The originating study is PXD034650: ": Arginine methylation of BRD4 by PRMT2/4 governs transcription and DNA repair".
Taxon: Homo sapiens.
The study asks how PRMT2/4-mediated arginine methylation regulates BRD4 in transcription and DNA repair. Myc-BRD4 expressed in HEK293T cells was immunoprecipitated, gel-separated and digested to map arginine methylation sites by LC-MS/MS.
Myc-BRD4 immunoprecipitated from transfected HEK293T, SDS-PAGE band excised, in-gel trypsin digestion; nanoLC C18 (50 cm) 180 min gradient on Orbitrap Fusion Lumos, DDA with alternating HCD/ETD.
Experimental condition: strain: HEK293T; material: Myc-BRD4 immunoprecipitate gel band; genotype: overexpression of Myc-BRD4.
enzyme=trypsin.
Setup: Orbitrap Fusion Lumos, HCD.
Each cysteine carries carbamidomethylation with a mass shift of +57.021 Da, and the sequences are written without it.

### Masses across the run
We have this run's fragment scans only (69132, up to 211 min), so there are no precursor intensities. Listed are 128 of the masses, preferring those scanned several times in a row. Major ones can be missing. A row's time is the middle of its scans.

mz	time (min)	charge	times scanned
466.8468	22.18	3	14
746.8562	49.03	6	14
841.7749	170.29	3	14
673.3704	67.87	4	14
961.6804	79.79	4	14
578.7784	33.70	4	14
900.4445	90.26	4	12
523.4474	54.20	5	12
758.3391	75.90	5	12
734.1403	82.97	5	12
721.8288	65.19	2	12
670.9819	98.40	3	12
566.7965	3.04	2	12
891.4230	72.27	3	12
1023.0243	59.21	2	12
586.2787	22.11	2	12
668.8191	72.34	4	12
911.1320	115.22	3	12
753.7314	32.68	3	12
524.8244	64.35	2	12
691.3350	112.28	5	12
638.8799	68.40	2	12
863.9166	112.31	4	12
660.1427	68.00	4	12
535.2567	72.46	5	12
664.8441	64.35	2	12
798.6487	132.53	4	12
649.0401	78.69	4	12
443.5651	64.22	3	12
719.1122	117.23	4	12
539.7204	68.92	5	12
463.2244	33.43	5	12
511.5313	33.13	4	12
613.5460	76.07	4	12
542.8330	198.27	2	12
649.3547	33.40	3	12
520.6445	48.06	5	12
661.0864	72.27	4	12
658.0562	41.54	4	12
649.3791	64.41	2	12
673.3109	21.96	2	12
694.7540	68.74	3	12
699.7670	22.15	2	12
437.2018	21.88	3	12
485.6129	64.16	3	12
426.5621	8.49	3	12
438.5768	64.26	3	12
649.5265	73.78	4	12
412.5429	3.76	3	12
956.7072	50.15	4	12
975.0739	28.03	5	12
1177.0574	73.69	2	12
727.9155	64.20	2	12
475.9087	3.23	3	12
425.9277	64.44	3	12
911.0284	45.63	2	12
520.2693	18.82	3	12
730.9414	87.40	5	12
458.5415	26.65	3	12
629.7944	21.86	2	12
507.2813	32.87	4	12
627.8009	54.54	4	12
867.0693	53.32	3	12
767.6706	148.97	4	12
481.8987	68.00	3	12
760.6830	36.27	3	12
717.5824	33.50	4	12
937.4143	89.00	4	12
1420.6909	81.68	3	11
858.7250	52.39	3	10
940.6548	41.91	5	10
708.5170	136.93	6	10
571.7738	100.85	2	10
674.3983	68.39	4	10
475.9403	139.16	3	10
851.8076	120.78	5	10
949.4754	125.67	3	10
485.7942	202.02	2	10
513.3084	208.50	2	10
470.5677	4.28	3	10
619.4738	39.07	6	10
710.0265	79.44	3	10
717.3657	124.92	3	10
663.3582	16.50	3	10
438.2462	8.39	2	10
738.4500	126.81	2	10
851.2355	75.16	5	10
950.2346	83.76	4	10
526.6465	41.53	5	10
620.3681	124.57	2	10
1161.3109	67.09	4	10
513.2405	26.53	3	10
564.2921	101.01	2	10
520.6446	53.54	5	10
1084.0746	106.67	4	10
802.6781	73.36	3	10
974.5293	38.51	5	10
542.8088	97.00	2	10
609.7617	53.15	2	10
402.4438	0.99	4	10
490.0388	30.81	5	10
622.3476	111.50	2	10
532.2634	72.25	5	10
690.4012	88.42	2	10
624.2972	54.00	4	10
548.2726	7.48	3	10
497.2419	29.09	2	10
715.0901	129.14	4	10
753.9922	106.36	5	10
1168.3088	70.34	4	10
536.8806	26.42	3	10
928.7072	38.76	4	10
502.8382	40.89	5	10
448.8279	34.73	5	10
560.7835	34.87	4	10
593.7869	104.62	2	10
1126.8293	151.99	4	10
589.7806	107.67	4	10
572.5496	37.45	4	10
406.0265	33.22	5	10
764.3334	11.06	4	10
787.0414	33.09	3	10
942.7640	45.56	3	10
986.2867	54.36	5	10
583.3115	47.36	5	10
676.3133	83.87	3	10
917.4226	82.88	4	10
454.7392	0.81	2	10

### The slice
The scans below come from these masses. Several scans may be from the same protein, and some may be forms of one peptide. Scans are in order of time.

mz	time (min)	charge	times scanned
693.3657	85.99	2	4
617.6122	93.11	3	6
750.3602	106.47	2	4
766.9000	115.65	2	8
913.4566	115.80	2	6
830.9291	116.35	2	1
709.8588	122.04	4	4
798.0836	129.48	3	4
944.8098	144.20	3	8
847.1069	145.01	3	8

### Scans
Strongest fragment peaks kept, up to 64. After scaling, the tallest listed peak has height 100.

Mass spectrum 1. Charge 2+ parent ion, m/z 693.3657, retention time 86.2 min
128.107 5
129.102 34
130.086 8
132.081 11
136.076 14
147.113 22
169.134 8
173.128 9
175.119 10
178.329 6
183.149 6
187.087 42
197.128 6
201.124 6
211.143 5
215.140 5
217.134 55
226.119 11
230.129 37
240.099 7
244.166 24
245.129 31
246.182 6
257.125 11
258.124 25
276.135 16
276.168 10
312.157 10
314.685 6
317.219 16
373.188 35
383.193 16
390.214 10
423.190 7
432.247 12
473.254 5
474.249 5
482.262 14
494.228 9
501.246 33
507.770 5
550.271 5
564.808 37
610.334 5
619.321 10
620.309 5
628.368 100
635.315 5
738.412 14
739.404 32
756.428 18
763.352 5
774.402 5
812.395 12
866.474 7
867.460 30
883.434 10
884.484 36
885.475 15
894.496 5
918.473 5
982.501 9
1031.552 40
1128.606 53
Matched peaks: y6 at 628.368 | int. PF-CO at 217.134 | y10 at 1128.606 | y9 at 1031.552 | y10^2+ at 564.808 | a2 at 230.129 | y8 at 884.484 | int. PFQ at 373.188 | y1-H2O at 129.102 | int. PFQQ at 501.246 | y7-NH3 at 739.404 | int. PF at 245.129 | y8-NH3 at 867.460 | b2 at 258.124 | y1 at 147.113 | y7 at 756.428 | y3 at 317.219 | int. FQ at 276.135 | int. PVDA at 383.193 | int. PVDAV at 482.262 | y7-H2O at 738.412 | y4 at 432.247 | int. QP at 226.119 | int. QQ at 257.125 | int. PVD at 312.157 | y1-NH3 at 130.086 | int. PV-CO at 169.134 | y8-H2O at 866.474 | y2 at 246.182 | int. PV at 197.128 | y6^2+ at 314.685 | y9-NH3^2+ at 507.770
Likeliest peptide: AWPFQQPVDAVK
Estimated confidence: 99%

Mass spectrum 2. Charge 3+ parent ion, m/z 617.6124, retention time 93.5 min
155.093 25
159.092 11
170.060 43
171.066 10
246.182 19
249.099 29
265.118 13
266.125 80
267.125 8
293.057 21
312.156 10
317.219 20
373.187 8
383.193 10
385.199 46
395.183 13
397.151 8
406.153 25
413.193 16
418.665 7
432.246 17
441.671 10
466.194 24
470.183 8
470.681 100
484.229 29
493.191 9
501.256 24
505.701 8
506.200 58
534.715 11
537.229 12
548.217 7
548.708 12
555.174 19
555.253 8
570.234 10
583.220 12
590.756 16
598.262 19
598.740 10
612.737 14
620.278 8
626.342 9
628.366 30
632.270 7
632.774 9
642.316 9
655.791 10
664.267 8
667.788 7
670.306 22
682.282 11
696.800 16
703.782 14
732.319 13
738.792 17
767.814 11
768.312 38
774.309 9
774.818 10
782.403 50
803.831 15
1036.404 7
Matched peaks: no ion series assigned
Likeliest peptide: unknown

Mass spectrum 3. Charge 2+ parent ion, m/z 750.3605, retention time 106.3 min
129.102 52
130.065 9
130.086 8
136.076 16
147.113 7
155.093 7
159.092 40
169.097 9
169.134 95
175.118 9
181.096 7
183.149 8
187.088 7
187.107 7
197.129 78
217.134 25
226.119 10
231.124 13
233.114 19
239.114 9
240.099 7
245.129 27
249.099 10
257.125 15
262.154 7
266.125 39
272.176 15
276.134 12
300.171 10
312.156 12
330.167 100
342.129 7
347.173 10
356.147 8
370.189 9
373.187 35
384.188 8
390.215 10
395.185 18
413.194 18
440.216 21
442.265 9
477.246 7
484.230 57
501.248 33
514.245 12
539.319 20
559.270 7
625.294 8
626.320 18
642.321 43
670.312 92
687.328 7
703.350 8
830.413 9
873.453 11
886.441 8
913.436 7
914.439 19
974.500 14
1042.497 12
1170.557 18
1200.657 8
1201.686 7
Matched peaks: y3 at 330.167 | b5 at 670.312 | b4 at 484.230 | a5 at 642.321 | Imm-W at 159.092 | b2 at 266.125 | int. PFQ at 373.187 | int. PFQQ at 501.248 | y4-H2O at 440.216 | b7 at 914.439 | y2 at 233.114 | b9 at 1170.557 | b3 at 413.194 | b3-H2O at 395.185 | y3-H2O at 312.156 | b8 at 1042.497 | b2-NH3 at 249.099 | int. QFA at 347.173 | y7 at 830.413 | b6^2+ at 384.188 | b10-H2O^2+ at 625.294 | a7 at 886.441 | int. WPFQ at 559.270
Likeliest peptide: HQFAWPFQQPVD
Estimated confidence: 99%

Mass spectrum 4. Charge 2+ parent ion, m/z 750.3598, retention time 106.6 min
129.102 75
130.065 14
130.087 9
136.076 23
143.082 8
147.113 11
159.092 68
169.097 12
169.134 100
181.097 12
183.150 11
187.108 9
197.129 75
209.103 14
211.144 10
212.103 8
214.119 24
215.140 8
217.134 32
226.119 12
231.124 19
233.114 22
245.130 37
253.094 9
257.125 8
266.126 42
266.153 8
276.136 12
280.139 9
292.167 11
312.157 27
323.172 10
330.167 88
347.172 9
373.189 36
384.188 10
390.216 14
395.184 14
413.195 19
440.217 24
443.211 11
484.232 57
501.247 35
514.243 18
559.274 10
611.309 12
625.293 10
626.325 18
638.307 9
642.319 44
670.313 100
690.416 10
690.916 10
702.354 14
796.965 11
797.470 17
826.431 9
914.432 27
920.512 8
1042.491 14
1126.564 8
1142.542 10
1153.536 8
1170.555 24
Same precursor as scan 3 and at about the same time. The peaks in common include that scan's b4, b5, b6^2+, b7, b8, b9, y2 and y3.
Matched peaks: b5 at 670.313 | y3 at 330.167 | Imm-W at 159.092 | b4 at 484.232 | a5 at 642.319 | b2 at 266.126 | int. PFQ at 373.189 | int. PFQQ at 501.247 | b7 at 914.432 | y3-H2O at 312.157 | y4-H2O at 440.217 | b9 at 1170.555 | y2 at 233.114 | b3 at 413.195 | b8 at 1042.491 | b3-H2O at 395.184 | b6^2+ at 384.188 | int. QFA at 347.172 | b9-NH3 at 1153.536
Likeliest peptide: HQFAWPFQQPVD
Estimated confidence: 99%

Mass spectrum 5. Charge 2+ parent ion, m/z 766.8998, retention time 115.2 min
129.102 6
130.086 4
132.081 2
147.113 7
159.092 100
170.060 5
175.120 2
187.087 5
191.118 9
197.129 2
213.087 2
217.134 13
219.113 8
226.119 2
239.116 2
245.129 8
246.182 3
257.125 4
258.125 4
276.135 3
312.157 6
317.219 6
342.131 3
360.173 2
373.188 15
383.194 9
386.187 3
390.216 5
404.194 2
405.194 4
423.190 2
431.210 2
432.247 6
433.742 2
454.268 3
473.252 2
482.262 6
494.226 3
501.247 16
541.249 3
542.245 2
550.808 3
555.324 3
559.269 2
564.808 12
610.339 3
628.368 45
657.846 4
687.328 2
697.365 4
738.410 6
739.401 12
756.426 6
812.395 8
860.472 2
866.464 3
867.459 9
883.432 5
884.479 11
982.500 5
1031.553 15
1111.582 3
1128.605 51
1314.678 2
Relative to scan 1, this peptide measures about 147.07 Da heavier. Recurring here: that scan's y3, y4, y6, y7, y8, y9, y10 and y10^2+. Shifted by that mass: that scan's b2 to 405.194 (b3 here).
Matched peaks: Imm-W at 159.092 | y10 at 1128.605 | y6 at 628.368 | int. PFQQ at 501.247 | int. PFQ at 373.188 | y9 at 1031.553 | int. PF-CO at 217.134 | y7-NH3 at 739.401 | y10^2+ at 564.808 | y8 at 884.479 | y8-NH3 at 867.459 | a2 at 191.118 | int. PVDA at 383.194 | b2 at 219.113 | int. PF at 245.129 | y1 at 147.113 | y7-H2O at 738.410 | y7 at 756.426 | int. PVDAV at 482.262 | y1-H2O at 129.102 | y4 at 432.247 | int. PVD at 312.157 | y3 at 317.219 | int. QQ at 257.125 | b3 at 405.194 | y11^2+ at 657.846 | int. PFQQPV at 697.365 | int. AW at 258.125 | y1-NH3 at 130.086 | y10-NH3 at 1111.582 | y2 at 246.182 | int. FQ at 276.135 | int. QP at 226.119 | int. FQQ at 404.194 | int. PV at 197.129 | int. WPF at 431.210 | int. WPFQ at 559.269 | y11 at 1314.678 | y8-H2O^2+ at 433.742
Likeliest peptide: FAWPFQQPVDAVK
Estimated confidence: 99%

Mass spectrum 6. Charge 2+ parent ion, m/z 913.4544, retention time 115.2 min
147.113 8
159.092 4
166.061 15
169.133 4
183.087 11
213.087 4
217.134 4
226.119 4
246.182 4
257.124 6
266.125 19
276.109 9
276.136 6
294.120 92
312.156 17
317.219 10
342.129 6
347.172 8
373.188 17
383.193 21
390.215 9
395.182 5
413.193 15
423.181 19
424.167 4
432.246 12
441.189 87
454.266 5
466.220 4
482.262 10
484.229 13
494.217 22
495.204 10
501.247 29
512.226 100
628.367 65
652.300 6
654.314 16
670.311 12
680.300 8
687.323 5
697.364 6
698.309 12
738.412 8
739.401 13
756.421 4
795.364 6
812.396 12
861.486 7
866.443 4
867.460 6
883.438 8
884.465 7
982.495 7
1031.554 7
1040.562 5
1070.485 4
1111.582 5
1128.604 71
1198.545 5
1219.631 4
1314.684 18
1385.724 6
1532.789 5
Relative to scan 5, this peptide measures about 293.11 Da heavier. Shared peaks include that scan's y2, y3, y4, y6, y7, y9, y10 and y11. Shifted by that mass: that scan's b2 to 512.226 (b4 here), b3 to 698.309 (b5 here).
Matched peaks: b4 at 512.226 | b2 at 294.120 | b3 at 441.189 | y10 at 1128.604 | y6 at 628.367 | int. PFQQ at 501.247 | b4-H2O at 494.217 | int. PVDA at 383.193 | a2 at 266.125 | b3-H2O at 423.181 | y11 at 1314.684 | int. PVD at 312.156 | int. PFQ at 373.188 | a3 at 413.193 | b1 at 166.061 | y7-NH3 at 739.401 | a4 at 484.229 | a5 at 670.311 | b5 at 698.309 | y4 at 432.246 | int. PVDAV at 482.262 | y3 at 317.219 | b4-NH3 at 495.204 | b2-H2O at 276.109 | int. QFA at 347.172 | y7-H2O at 738.412 | y1 at 147.113 | b5-H2O at 680.300 | y9 at 1031.554 | int. QF at 276.136 | b6 at 795.364 | y8-NH3 at 867.460 | int. QQ at 257.124 | y12 at 1385.724 | int. PFQQPV at 697.364 | y13 at 1532.789 | b9 at 1198.545 | y10-NH3 at 1111.582 | Imm-W at 159.092 | b3-NH3 at 424.167 | y2 at 246.182 | y7 at 756.421 | int. QP at 226.119 | b8 at 1070.485
Likeliest peptide: [Formyl]-HQFAWPFQQPVDAVK
Estimated confidence: 90%

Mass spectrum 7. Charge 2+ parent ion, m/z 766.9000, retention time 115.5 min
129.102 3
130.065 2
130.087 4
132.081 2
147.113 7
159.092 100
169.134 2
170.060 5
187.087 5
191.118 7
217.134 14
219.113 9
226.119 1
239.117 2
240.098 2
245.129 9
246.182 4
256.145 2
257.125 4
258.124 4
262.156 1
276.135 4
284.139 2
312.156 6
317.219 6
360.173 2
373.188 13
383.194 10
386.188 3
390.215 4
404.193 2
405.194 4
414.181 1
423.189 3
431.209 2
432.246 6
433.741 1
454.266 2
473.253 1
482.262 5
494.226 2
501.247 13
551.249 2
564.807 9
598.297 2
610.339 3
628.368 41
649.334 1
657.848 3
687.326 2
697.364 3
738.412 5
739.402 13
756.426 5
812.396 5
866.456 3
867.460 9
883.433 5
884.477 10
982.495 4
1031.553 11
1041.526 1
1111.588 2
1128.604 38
Same precursor as scan 5 and at about the same time. Recurring here: scan 5's y4, y6, y7, y8, y9, y10, y10^2+ and y11^2+.
Matched peaks: Imm-W at 159.092 | y6 at 628.368 | y10 at 1128.604 | int. PF-CO at 217.134 | y7-NH3 at 739.402 | int. PFQQ at 501.247 | int. PFQ at 373.188 | y9 at 1031.553 | y8 at 884.477 | int. PVDA at 383.194 | int. PF at 245.129 | y10^2+ at 564.807 | b2 at 219.113 | y8-NH3 at 867.460 | a2 at 191.118 | y1 at 147.113 | int. PVD at 312.156 | y4 at 432.246 | y3 at 317.219 | int. PVDAV at 482.262 | y7-H2O at 738.412 | y7 at 756.426 | int. FQ at 276.135 | y1-NH3 at 130.087 | y2 at 246.182 | b3 at 405.194 | int. QQ at 257.125 | int. AW at 258.124 | int. PFQQPV at 697.364 | y1-H2O at 129.102 | y11^2+ at 657.848 | int. WPF at 431.209 | y10-NH3 at 1111.588 | int. PFQQP at 598.297 | int. WP-CO at 256.145 | int. WP at 284.139 | int. FQQ at 404.193 | y8-H2O^2+ at 433.741 | y11-NH3^2+ at 649.334 | int. QP at 226.119
Likeliest peptide: FAWPFQQPVDAVK
Estimated confidence: 99%

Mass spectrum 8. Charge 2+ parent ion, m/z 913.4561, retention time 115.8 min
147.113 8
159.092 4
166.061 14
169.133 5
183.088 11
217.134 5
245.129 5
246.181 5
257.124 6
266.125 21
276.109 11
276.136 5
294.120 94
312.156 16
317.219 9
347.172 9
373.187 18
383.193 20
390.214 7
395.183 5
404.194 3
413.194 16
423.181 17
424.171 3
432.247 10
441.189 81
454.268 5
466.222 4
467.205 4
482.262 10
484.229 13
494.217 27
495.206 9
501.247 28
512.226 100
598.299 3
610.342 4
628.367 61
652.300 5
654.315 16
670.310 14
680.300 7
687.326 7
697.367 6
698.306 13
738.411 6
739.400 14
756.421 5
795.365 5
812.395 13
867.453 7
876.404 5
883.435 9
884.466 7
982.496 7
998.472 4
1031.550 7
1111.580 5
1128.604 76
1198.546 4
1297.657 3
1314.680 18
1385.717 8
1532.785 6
Same precursor as scan 6. Recurring here: scan 6's y4, y6, y7, y9, y10, y11, y12 and y13.
Matched peaks: b4 at 512.226 | b2 at 294.120 | b3 at 441.189 | y10 at 1128.604 | y6 at 628.367 | int. PFQQ at 501.247 | b4-H2O at 494.217 | a2 at 266.125 | int. PVDA at 383.193 | y11 at 1314.680 | int. PFQ at 373.187 | b3-H2O at 423.181 | int. PVD at 312.156 | a3 at 413.194 | a5 at 670.310 | y7-NH3 at 739.400 | b1 at 166.061 | b5 at 698.306 | a4 at 484.229 | b2-H2O at 276.109 | int. PVDAV at 482.262 | y4 at 432.247 | b4-NH3 at 495.206 | y3 at 317.219 | int. QFA at 347.172 | y1 at 147.113 | y12 at 1385.717 | y8-NH3 at 867.453 | b5-H2O at 680.300 | y9 at 1031.550 | y7-H2O at 738.411 | int. QQ at 257.124 | int. PFQQPV at 697.367 | y13 at 1532.785 | int. QF at 276.136 | y10-NH3 at 1111.580 | int. PF at 245.129 | b6 at 795.365 | y2 at 246.181 | y7 at 756.421 | int. PF-CO at 217.134 | b9 at 1198.546 | Imm-W at 159.092 | y11-NH3 at 1297.657 | int. FQQ at 404.194 | int. PFQQP at 598.299
Likeliest peptide: [Formyl]-HQFAWPFQQPVDAVK
Estimated confidence: 90%

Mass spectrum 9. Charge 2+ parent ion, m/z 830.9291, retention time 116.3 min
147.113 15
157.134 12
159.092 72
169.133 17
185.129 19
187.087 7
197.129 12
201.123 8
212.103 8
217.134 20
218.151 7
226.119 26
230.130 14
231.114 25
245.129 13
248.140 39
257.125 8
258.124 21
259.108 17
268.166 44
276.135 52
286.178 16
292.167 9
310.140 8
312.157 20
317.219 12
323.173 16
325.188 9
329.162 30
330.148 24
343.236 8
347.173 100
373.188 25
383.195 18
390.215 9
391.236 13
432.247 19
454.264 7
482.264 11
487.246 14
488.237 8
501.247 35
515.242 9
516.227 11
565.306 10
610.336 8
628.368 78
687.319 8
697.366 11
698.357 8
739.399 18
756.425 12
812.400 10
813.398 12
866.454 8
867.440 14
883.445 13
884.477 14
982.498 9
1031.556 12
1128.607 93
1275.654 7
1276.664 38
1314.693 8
Compared with scan 7, the neutral mass is about 128.06 Da heavier. Recurring here: scan 7's y1, y3, y4, y6, y7, y9 and y10. Moved by the same mass: that scan's b2 to 347.173 (b3 here).
Matched peaks: b3 at 347.173 | y10 at 1128.607 | y6 at 628.368 | Imm-W at 159.092 | b2 at 276.135 | a2 at 248.140 | int. PFQQ at 501.247 | b3-H2O at 329.162 | int. QP at 226.119 | int. PFQ at 373.188 | b3-NH3 at 330.148 | b2-H2O at 258.124 | int. PF-CO at 217.134 | int. PVD at 312.157 | y4 at 432.247 | int. PVDA at 383.195 | y7-NH3 at 739.399 | int. PV-CO at 169.133 | b2-NH3 at 259.108 | y1 at 147.113 | int. PF at 245.129 | int. PV at 197.129 | y3 at 317.219 | y7 at 756.425 | y9 at 1031.556 | int. PFQQPV at 697.366 | int. PVDAV at 482.264 | b4-NH3 at 516.227 | b4-H2O at 515.242 | int. QPV at 325.188 | y11 at 1314.693 | int. QQ at 257.125
Likeliest peptide: QFAWPFQQPVDAVK
Estimated confidence: 98%

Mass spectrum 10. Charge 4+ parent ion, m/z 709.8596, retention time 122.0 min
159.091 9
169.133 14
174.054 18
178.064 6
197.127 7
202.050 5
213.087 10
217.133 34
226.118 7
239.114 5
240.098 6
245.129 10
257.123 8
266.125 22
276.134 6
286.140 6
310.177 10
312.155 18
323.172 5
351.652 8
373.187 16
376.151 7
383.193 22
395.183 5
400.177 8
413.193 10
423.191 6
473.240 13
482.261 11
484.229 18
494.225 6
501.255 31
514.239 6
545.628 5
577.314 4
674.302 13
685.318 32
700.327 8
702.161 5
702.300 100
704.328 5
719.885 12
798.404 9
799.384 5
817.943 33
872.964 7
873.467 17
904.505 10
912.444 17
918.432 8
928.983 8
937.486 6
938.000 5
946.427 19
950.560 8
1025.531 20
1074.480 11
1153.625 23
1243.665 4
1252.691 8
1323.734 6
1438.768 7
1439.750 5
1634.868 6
Compared with scan 3, the neutral mass is about 1336.70 Da heavier. The peaks in common include that scan's b2, b3 and b4.
Matched peaks: b5 at 702.300 | int. PF-CO at 217.133 | y14^2+ at 817.943 | y5 at 685.318 | y9 at 1153.625 | b2 at 266.125 | int. PVDA at 383.193 | y8 at 1025.531 | b7 at 946.427 | b4 at 484.229 | int. PVD at 312.155 | y15-NH3^2+ at 873.467 | y7 at 912.444 | int. PFQ at 373.187 | int. PV-CO at 169.133 | y3 at 473.240 | a5 at 674.302 | y12^2+ at 719.885 | int. PVDAV at 482.261 | b8 at 1074.480 | int. PF at 245.129 | b3 at 413.193 | int. PD at 213.087 | y2 at 310.177 | y6 at 798.404 | Imm-W at 159.091 | int. QQ at 257.123 | a7 at 918.432 | b5^2+ at 351.652 | y10 at 1252.691 | b6^2+ at 400.177 | int. PV at 197.127 | y15-H2O^2+ at 872.964 | int. QP at 226.118 | y12 at 1438.768 | int. PDY at 376.151 | int. QF at 276.134 | int. VDA at 286.140 | y14 at 1634.868 | y16-NH3^2+ at 937.486 | y11 at 1323.734 | b3-H2O at 395.183 | y14^3+ at 545.628 | y9^2+ at 577.314
Likeliest peptide: HQFAW[Dioxidation]PFQQPVDAVKLNLPDYYK
Estimated confidence: 90%

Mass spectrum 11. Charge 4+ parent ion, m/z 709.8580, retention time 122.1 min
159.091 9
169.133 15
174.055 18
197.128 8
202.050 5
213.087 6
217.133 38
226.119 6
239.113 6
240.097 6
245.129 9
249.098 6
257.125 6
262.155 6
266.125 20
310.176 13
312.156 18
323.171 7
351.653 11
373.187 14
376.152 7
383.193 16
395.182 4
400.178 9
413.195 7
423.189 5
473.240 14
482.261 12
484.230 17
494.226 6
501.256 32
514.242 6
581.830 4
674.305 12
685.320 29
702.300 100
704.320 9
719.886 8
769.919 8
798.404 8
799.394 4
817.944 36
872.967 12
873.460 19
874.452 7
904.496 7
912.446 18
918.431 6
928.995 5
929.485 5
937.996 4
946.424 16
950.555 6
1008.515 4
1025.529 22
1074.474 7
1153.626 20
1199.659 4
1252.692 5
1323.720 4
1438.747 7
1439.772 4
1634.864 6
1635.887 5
Same precursor as scan 10 and at about the same time. Shared peaks include that scan's y7, y8, y9, y10, y11, y12, y12^2+ and y14^2+.
Matched peaks: b5 at 702.300 | int. PF-CO at 217.133 | y14^2+ at 817.944 | y5 at 685.320 | y8 at 1025.529 | b2 at 266.125 | y9 at 1153.626 | y15-NH3^2+ at 873.460 | y7 at 912.446 | int. PVD at 312.156 | b4 at 484.230 | int. PVDA at 383.193 | b7 at 946.424 | int. PV-CO at 169.133 | int. PFQ at 373.187 | y3 at 473.240 | y2 at 310.176 | a5 at 674.305 | int. PVDAV at 482.261 | y15-H2O^2+ at 872.967 | b5^2+ at 351.653 | b6^2+ at 400.178 | int. PF at 245.129 | Imm-W at 159.091 | int. PV at 197.128 | y12^2+ at 719.886 | y6 at 798.404 | y12 at 1438.747 | int. PDY at 376.152 | b3 at 413.195 | b8 at 1074.474 | a7 at 918.431 | int. PD at 213.087 | int. QP at 226.119 | int. QQ at 257.125 | b2-NH3 at 249.098 | y10 at 1252.692 | b3-H2O at 395.182 | y11 at 1323.720
Likeliest peptide: HQFAW[Dioxidation]PFQQPVDAVKLNLPDYYK
Estimated confidence: 90%

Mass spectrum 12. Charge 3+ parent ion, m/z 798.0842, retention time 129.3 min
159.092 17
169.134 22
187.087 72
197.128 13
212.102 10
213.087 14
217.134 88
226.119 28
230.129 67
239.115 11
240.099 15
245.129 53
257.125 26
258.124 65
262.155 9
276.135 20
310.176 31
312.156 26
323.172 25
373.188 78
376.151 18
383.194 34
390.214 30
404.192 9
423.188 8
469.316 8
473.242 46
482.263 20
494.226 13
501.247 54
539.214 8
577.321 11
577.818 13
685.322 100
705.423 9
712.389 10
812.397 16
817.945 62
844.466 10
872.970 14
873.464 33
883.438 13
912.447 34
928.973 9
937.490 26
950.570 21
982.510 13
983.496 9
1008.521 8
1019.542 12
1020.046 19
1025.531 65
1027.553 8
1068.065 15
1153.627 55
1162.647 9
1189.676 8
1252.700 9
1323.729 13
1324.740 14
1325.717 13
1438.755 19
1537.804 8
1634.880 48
Compared with scan 1, this peptide measures about 1006.51 Da heavier. The peaks in common include scan 1's b2. Moved by the same mass: that scan's y1 to 1153.627 (y9 here), y2 to 1252.700 (y10 here), y3 to 1323.729 (y11 here), y4 to 1438.755 (y12 here), y6 to 1634.880 (y14 here).
Matched peaks: y5 at 685.322 | int. PF-CO at 217.134 | int. PFQ at 373.188 | a2 at 230.129 | b2 at 258.124 | y8 at 1025.531 | y14^2+ at 817.945 | y9 at 1153.627 | int. PFQQ at 501.247 | int. PF at 245.129 | y14 at 1634.880 | y3 at 473.242 | int. PVDA at 383.194 | y7 at 912.447 | y15-NH3^2+ at 873.464 | y2 at 310.176 | int. QP at 226.119 | int. QQ at 257.125 | y16-NH3^2+ at 937.490 | int. PVD at 312.156 | int. PV-CO at 169.134 | int. PVDAV at 482.263 | int. FQ at 276.135 | y12 at 1438.755 | y17^2+ iso1 at 1020.046 | int. PDY at 376.151 | Imm-W at 159.092 | y18^2+ at 1068.065 | int. PD at 213.087 | y11 iso1 at 1324.740 | y15-H2O^2+ at 872.970 | y11 at 1323.729 | y9^2+ iso1 at 577.818 | int. PV at 197.128 | y17^2+ at 1019.542 | y9^2+ at 577.321 | y10 at 1252.700 | int. FQQ at 404.192 | int. PDYY at 539.214 | int. KLNL at 469.316
Likeliest peptide: AWPFQQPVDAVKLNLPDYYK
Estimated confidence: 99%

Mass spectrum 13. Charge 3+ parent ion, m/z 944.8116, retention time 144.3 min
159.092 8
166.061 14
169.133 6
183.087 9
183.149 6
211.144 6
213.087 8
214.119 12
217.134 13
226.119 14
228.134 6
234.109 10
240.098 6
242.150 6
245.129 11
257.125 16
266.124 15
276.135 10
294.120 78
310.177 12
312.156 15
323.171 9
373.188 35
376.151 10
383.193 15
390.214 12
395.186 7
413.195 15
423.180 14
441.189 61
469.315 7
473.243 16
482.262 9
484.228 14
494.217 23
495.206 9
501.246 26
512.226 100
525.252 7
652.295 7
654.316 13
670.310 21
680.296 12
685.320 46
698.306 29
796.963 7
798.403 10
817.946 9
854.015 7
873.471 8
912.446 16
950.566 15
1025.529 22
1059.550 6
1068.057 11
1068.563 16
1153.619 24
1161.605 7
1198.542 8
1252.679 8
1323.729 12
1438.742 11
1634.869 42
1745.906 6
Relative to scan 8, this peptide measures about 1006.52 Da heavier. Shared peaks include that scan's b1, b2, b3, b4, b5 and b9. Shifted by that mass: that scan's y1 to 1153.619 (y9 here), y3 to 1323.729 (y11 here), y4 to 1438.742 (y12 here), y6 to 1634.869 (y14 here).
Matched peaks: b4 at 512.226 | b2 at 294.120 | b3 at 441.189 | y5 at 685.320 | y14 at 1634.869 | int. PFQ at 373.188 | b5 at 698.306 | int. PFQQ at 501.246 | y9 at 1153.619 | b4-H2O at 494.217 | y8 at 1025.529 | a5 at 670.310 | y3 at 473.243 | y7 at 912.446 | int. QQ at 257.125 | y18^2+ iso1 at 1068.563 | a2 at 266.124 | int. PVDA at 383.193 | int. PVD at 312.156 | a3 at 413.195 | b1 at 166.061 | a4 at 484.228 | int. QP at 226.119 | b3-H2O at 423.180 | int. PF-CO at 217.134 | y11 at 1323.729 | y2 at 310.177 | b5-H2O at 680.296 | int. PF at 245.129 | y12 at 1438.742 | y18^2+ at 1068.057 | y6 at 798.403 | int. QF at 276.135 | int. PDY at 376.151 | int. PVDAV at 482.262 | y14^2+ at 817.946 | int. PD at 213.087 | Imm-W at 159.092 | b9 at 1198.542 | int. KLNL at 469.315 | y15-NH3 at 1745.906 | int. LN at 228.134 | y18-NH3^2+ at 1059.550 | int. LP at 211.144 | int. LP-CO at 183.149
Likeliest peptide: [Formyl]-HQFAWPFQQPVDAVKLNLPDYYK
Estimated confidence: 90%

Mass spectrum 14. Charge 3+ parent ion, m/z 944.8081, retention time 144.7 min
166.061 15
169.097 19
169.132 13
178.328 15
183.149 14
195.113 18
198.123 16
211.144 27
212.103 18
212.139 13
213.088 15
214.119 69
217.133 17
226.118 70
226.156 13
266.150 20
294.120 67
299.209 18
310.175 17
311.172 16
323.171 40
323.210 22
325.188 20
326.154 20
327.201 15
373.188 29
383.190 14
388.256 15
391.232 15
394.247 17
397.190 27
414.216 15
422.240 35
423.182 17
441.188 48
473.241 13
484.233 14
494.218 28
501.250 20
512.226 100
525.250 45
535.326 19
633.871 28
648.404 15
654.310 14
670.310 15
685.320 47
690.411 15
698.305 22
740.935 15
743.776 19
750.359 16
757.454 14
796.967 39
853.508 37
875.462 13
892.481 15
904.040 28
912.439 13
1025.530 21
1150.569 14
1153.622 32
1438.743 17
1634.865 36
The same precursor as scan 13 and at about the same time. The peaks in common include scan 13's y2, y3, y5, y7, y8, y9, y12 and y14.
Matched peaks: b4 at 512.226 | b2 at 294.120 | b3 at 441.188 | y5 at 685.320 | y14 at 1634.865 | y9 at 1153.622 | int. PFQ at 373.188 | b4-H2O at 494.218 | b5 at 698.305 | y8 at 1025.530 | int. QPV at 325.188 | int. AVK at 299.209 | y2 at 310.175 | b3-H2O at 423.182 | y12 at 1438.743 | a5 at 670.310 | b1 at 166.061 | int. PVDA at 383.190 | a4 at 484.233 | y3 at 473.241 | y7 at 912.439
Likeliest peptide: [Formyl]-HQFAWPFQQPVDAVKLNLPDYYK
Estimated confidence: 90%

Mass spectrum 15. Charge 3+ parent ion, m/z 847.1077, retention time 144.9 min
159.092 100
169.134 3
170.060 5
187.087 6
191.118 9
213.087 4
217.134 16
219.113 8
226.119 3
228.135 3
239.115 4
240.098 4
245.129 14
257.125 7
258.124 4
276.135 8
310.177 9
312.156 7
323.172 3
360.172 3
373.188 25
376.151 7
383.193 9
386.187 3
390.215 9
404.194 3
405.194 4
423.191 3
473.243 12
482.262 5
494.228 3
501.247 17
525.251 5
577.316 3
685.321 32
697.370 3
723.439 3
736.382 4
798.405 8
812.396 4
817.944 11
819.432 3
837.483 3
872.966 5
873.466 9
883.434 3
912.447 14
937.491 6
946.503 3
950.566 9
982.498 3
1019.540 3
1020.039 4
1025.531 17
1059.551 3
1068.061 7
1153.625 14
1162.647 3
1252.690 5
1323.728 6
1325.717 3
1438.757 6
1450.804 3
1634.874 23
Relative to scan 12, this peptide measures about 147.07 Da heavier. Recurring here: scan 12's y9^2+, y10, y11, y12, y14, y14^2+, y17^2+ and y18^2+. Moved by the same mass: scan 12's b2 to 405.194 (b3 here).
Matched peaks: Imm-W at 159.092 | y5 at 685.321 | int. PFQ at 373.188 | y14 at 1634.874 | int. PFQQ at 501.247 | y8 at 1025.531 | int. PF-CO at 217.134 | y9 at 1153.625 | y7 at 912.447 | int. PF at 245.129 | y3 at 473.243 | y14^2+ at 817.944 | a2 at 191.118 | y15-NH3^2+ at 873.466 | int. PVDA at 383.193 | y2 at 310.177 | b2 at 219.113 | y6 at 798.405 | int. FQ at 276.135 | y18^2+ at 1068.061 | int. QQ at 257.125 | int. PDY at 376.151 | int. PVD at 312.156 | y12 at 1438.757 | y11 at 1323.728 | y16-NH3^2+ at 937.491 | int. PVDAV at 482.262 | y10 at 1252.690 | y15-H2O^2+ at 872.966 | b3 at 405.194 | y17^2+ iso1 at 1020.039 | int. PD at 213.087 | int. AW at 258.124 | int. FQQ at 404.194 | int. LN at 228.135 | int. QP at 226.119 | y9^2+ at 577.316 | int. PFQQPV at 697.370 | y17^2+ at 1019.540 | y18-NH3^2+ at 1059.551
Likeliest peptide: FAWPFQQPVDAVKLNLPDYYK
Estimated confidence: 99%

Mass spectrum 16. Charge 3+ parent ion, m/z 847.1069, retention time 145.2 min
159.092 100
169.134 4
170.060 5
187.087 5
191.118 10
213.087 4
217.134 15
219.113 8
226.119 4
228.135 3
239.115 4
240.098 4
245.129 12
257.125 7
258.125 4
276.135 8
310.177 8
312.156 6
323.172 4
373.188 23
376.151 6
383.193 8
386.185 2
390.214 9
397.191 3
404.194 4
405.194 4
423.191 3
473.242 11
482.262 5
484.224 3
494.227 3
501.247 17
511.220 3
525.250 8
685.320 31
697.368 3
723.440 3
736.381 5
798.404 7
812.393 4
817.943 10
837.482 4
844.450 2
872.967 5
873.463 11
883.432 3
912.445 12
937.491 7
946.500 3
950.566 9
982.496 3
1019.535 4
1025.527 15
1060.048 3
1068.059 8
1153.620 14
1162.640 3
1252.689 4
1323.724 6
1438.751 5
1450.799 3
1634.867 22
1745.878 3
Same precursor as scan 15 and at about the same time. Shared peaks include that scan's y9, y10, y11, y12, y14, y14^2+, y17^2+ and y18^2+.
Matched peaks: Imm-W at 159.092 | y5 at 685.320 | int. PFQ at 373.188 | y14 at 1634.867 | int. PFQQ at 501.247 | y8 at 1025.527 | int. PF-CO at 217.134 | y9 at 1153.620 | int. PF at 245.129 | y7 at 912.445 | y3 at 473.242 | y15-NH3^2+ at 873.463 | y14^2+ at 817.943 | a2 at 191.118 | y2 at 310.177 | b2 at 219.113 | int. FQ at 276.135 | int. PVDA at 383.193 | y18^2+ at 1068.059 | y16-NH3^2+ at 937.491 | y6 at 798.404 | int. QQ at 257.125 | int. PVD at 312.156 | int. PDY at 376.151 | y11 at 1323.724 | y12 at 1438.751 | y15-H2O^2+ at 872.967 | int. PVDAV at 482.262 | b3 at 405.194 | int. FQQ at 404.194 | int. QP at 226.119 | int. AW at 258.125 | y10 at 1252.689 | y17^2+ at 1019.535 | int. PD at 213.087 | int. LN at 228.135 | int. PFQQPV at 697.368
Likeliest peptide: FAWPFQQPVDAVKLNLPDYYK
Estimated confidence: 99%

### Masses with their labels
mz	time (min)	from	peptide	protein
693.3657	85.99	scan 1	AWPFQQPVDAVK	BRD4
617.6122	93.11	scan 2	no label	-
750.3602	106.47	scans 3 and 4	HQFAWPFQQPVD	BRD4
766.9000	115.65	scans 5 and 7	FAWPFQQPVDAVK	BRD4
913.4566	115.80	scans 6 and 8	[Formyl]-HQFAWPFQQPVDAVK	BRD4
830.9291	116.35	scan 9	QFAWPFQQPVDAVK	BRD4
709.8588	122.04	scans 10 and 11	HQFAW[Dioxidation]PFQQPVDAVKLNLPDYYK	BRD4
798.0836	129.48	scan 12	AWPFQQPVDAVKLNLPDYYK	BRD4
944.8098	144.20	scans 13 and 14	[Formyl]-HQFAWPFQQPVDAVKLNLPDYYK	BRD4
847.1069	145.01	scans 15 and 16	FAWPFQQPVDAVKLNLPDYYK	BRD4

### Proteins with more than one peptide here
- Scans 1, 3, 4, 5, 6, 7, 8, 9, 10, 11, 12, 13, 14, 15 and 16: 8 peptides of Bromodomain-containing protein 4 (BRD4, O60885). These scans cover residues 77-99 of its 1362 residues.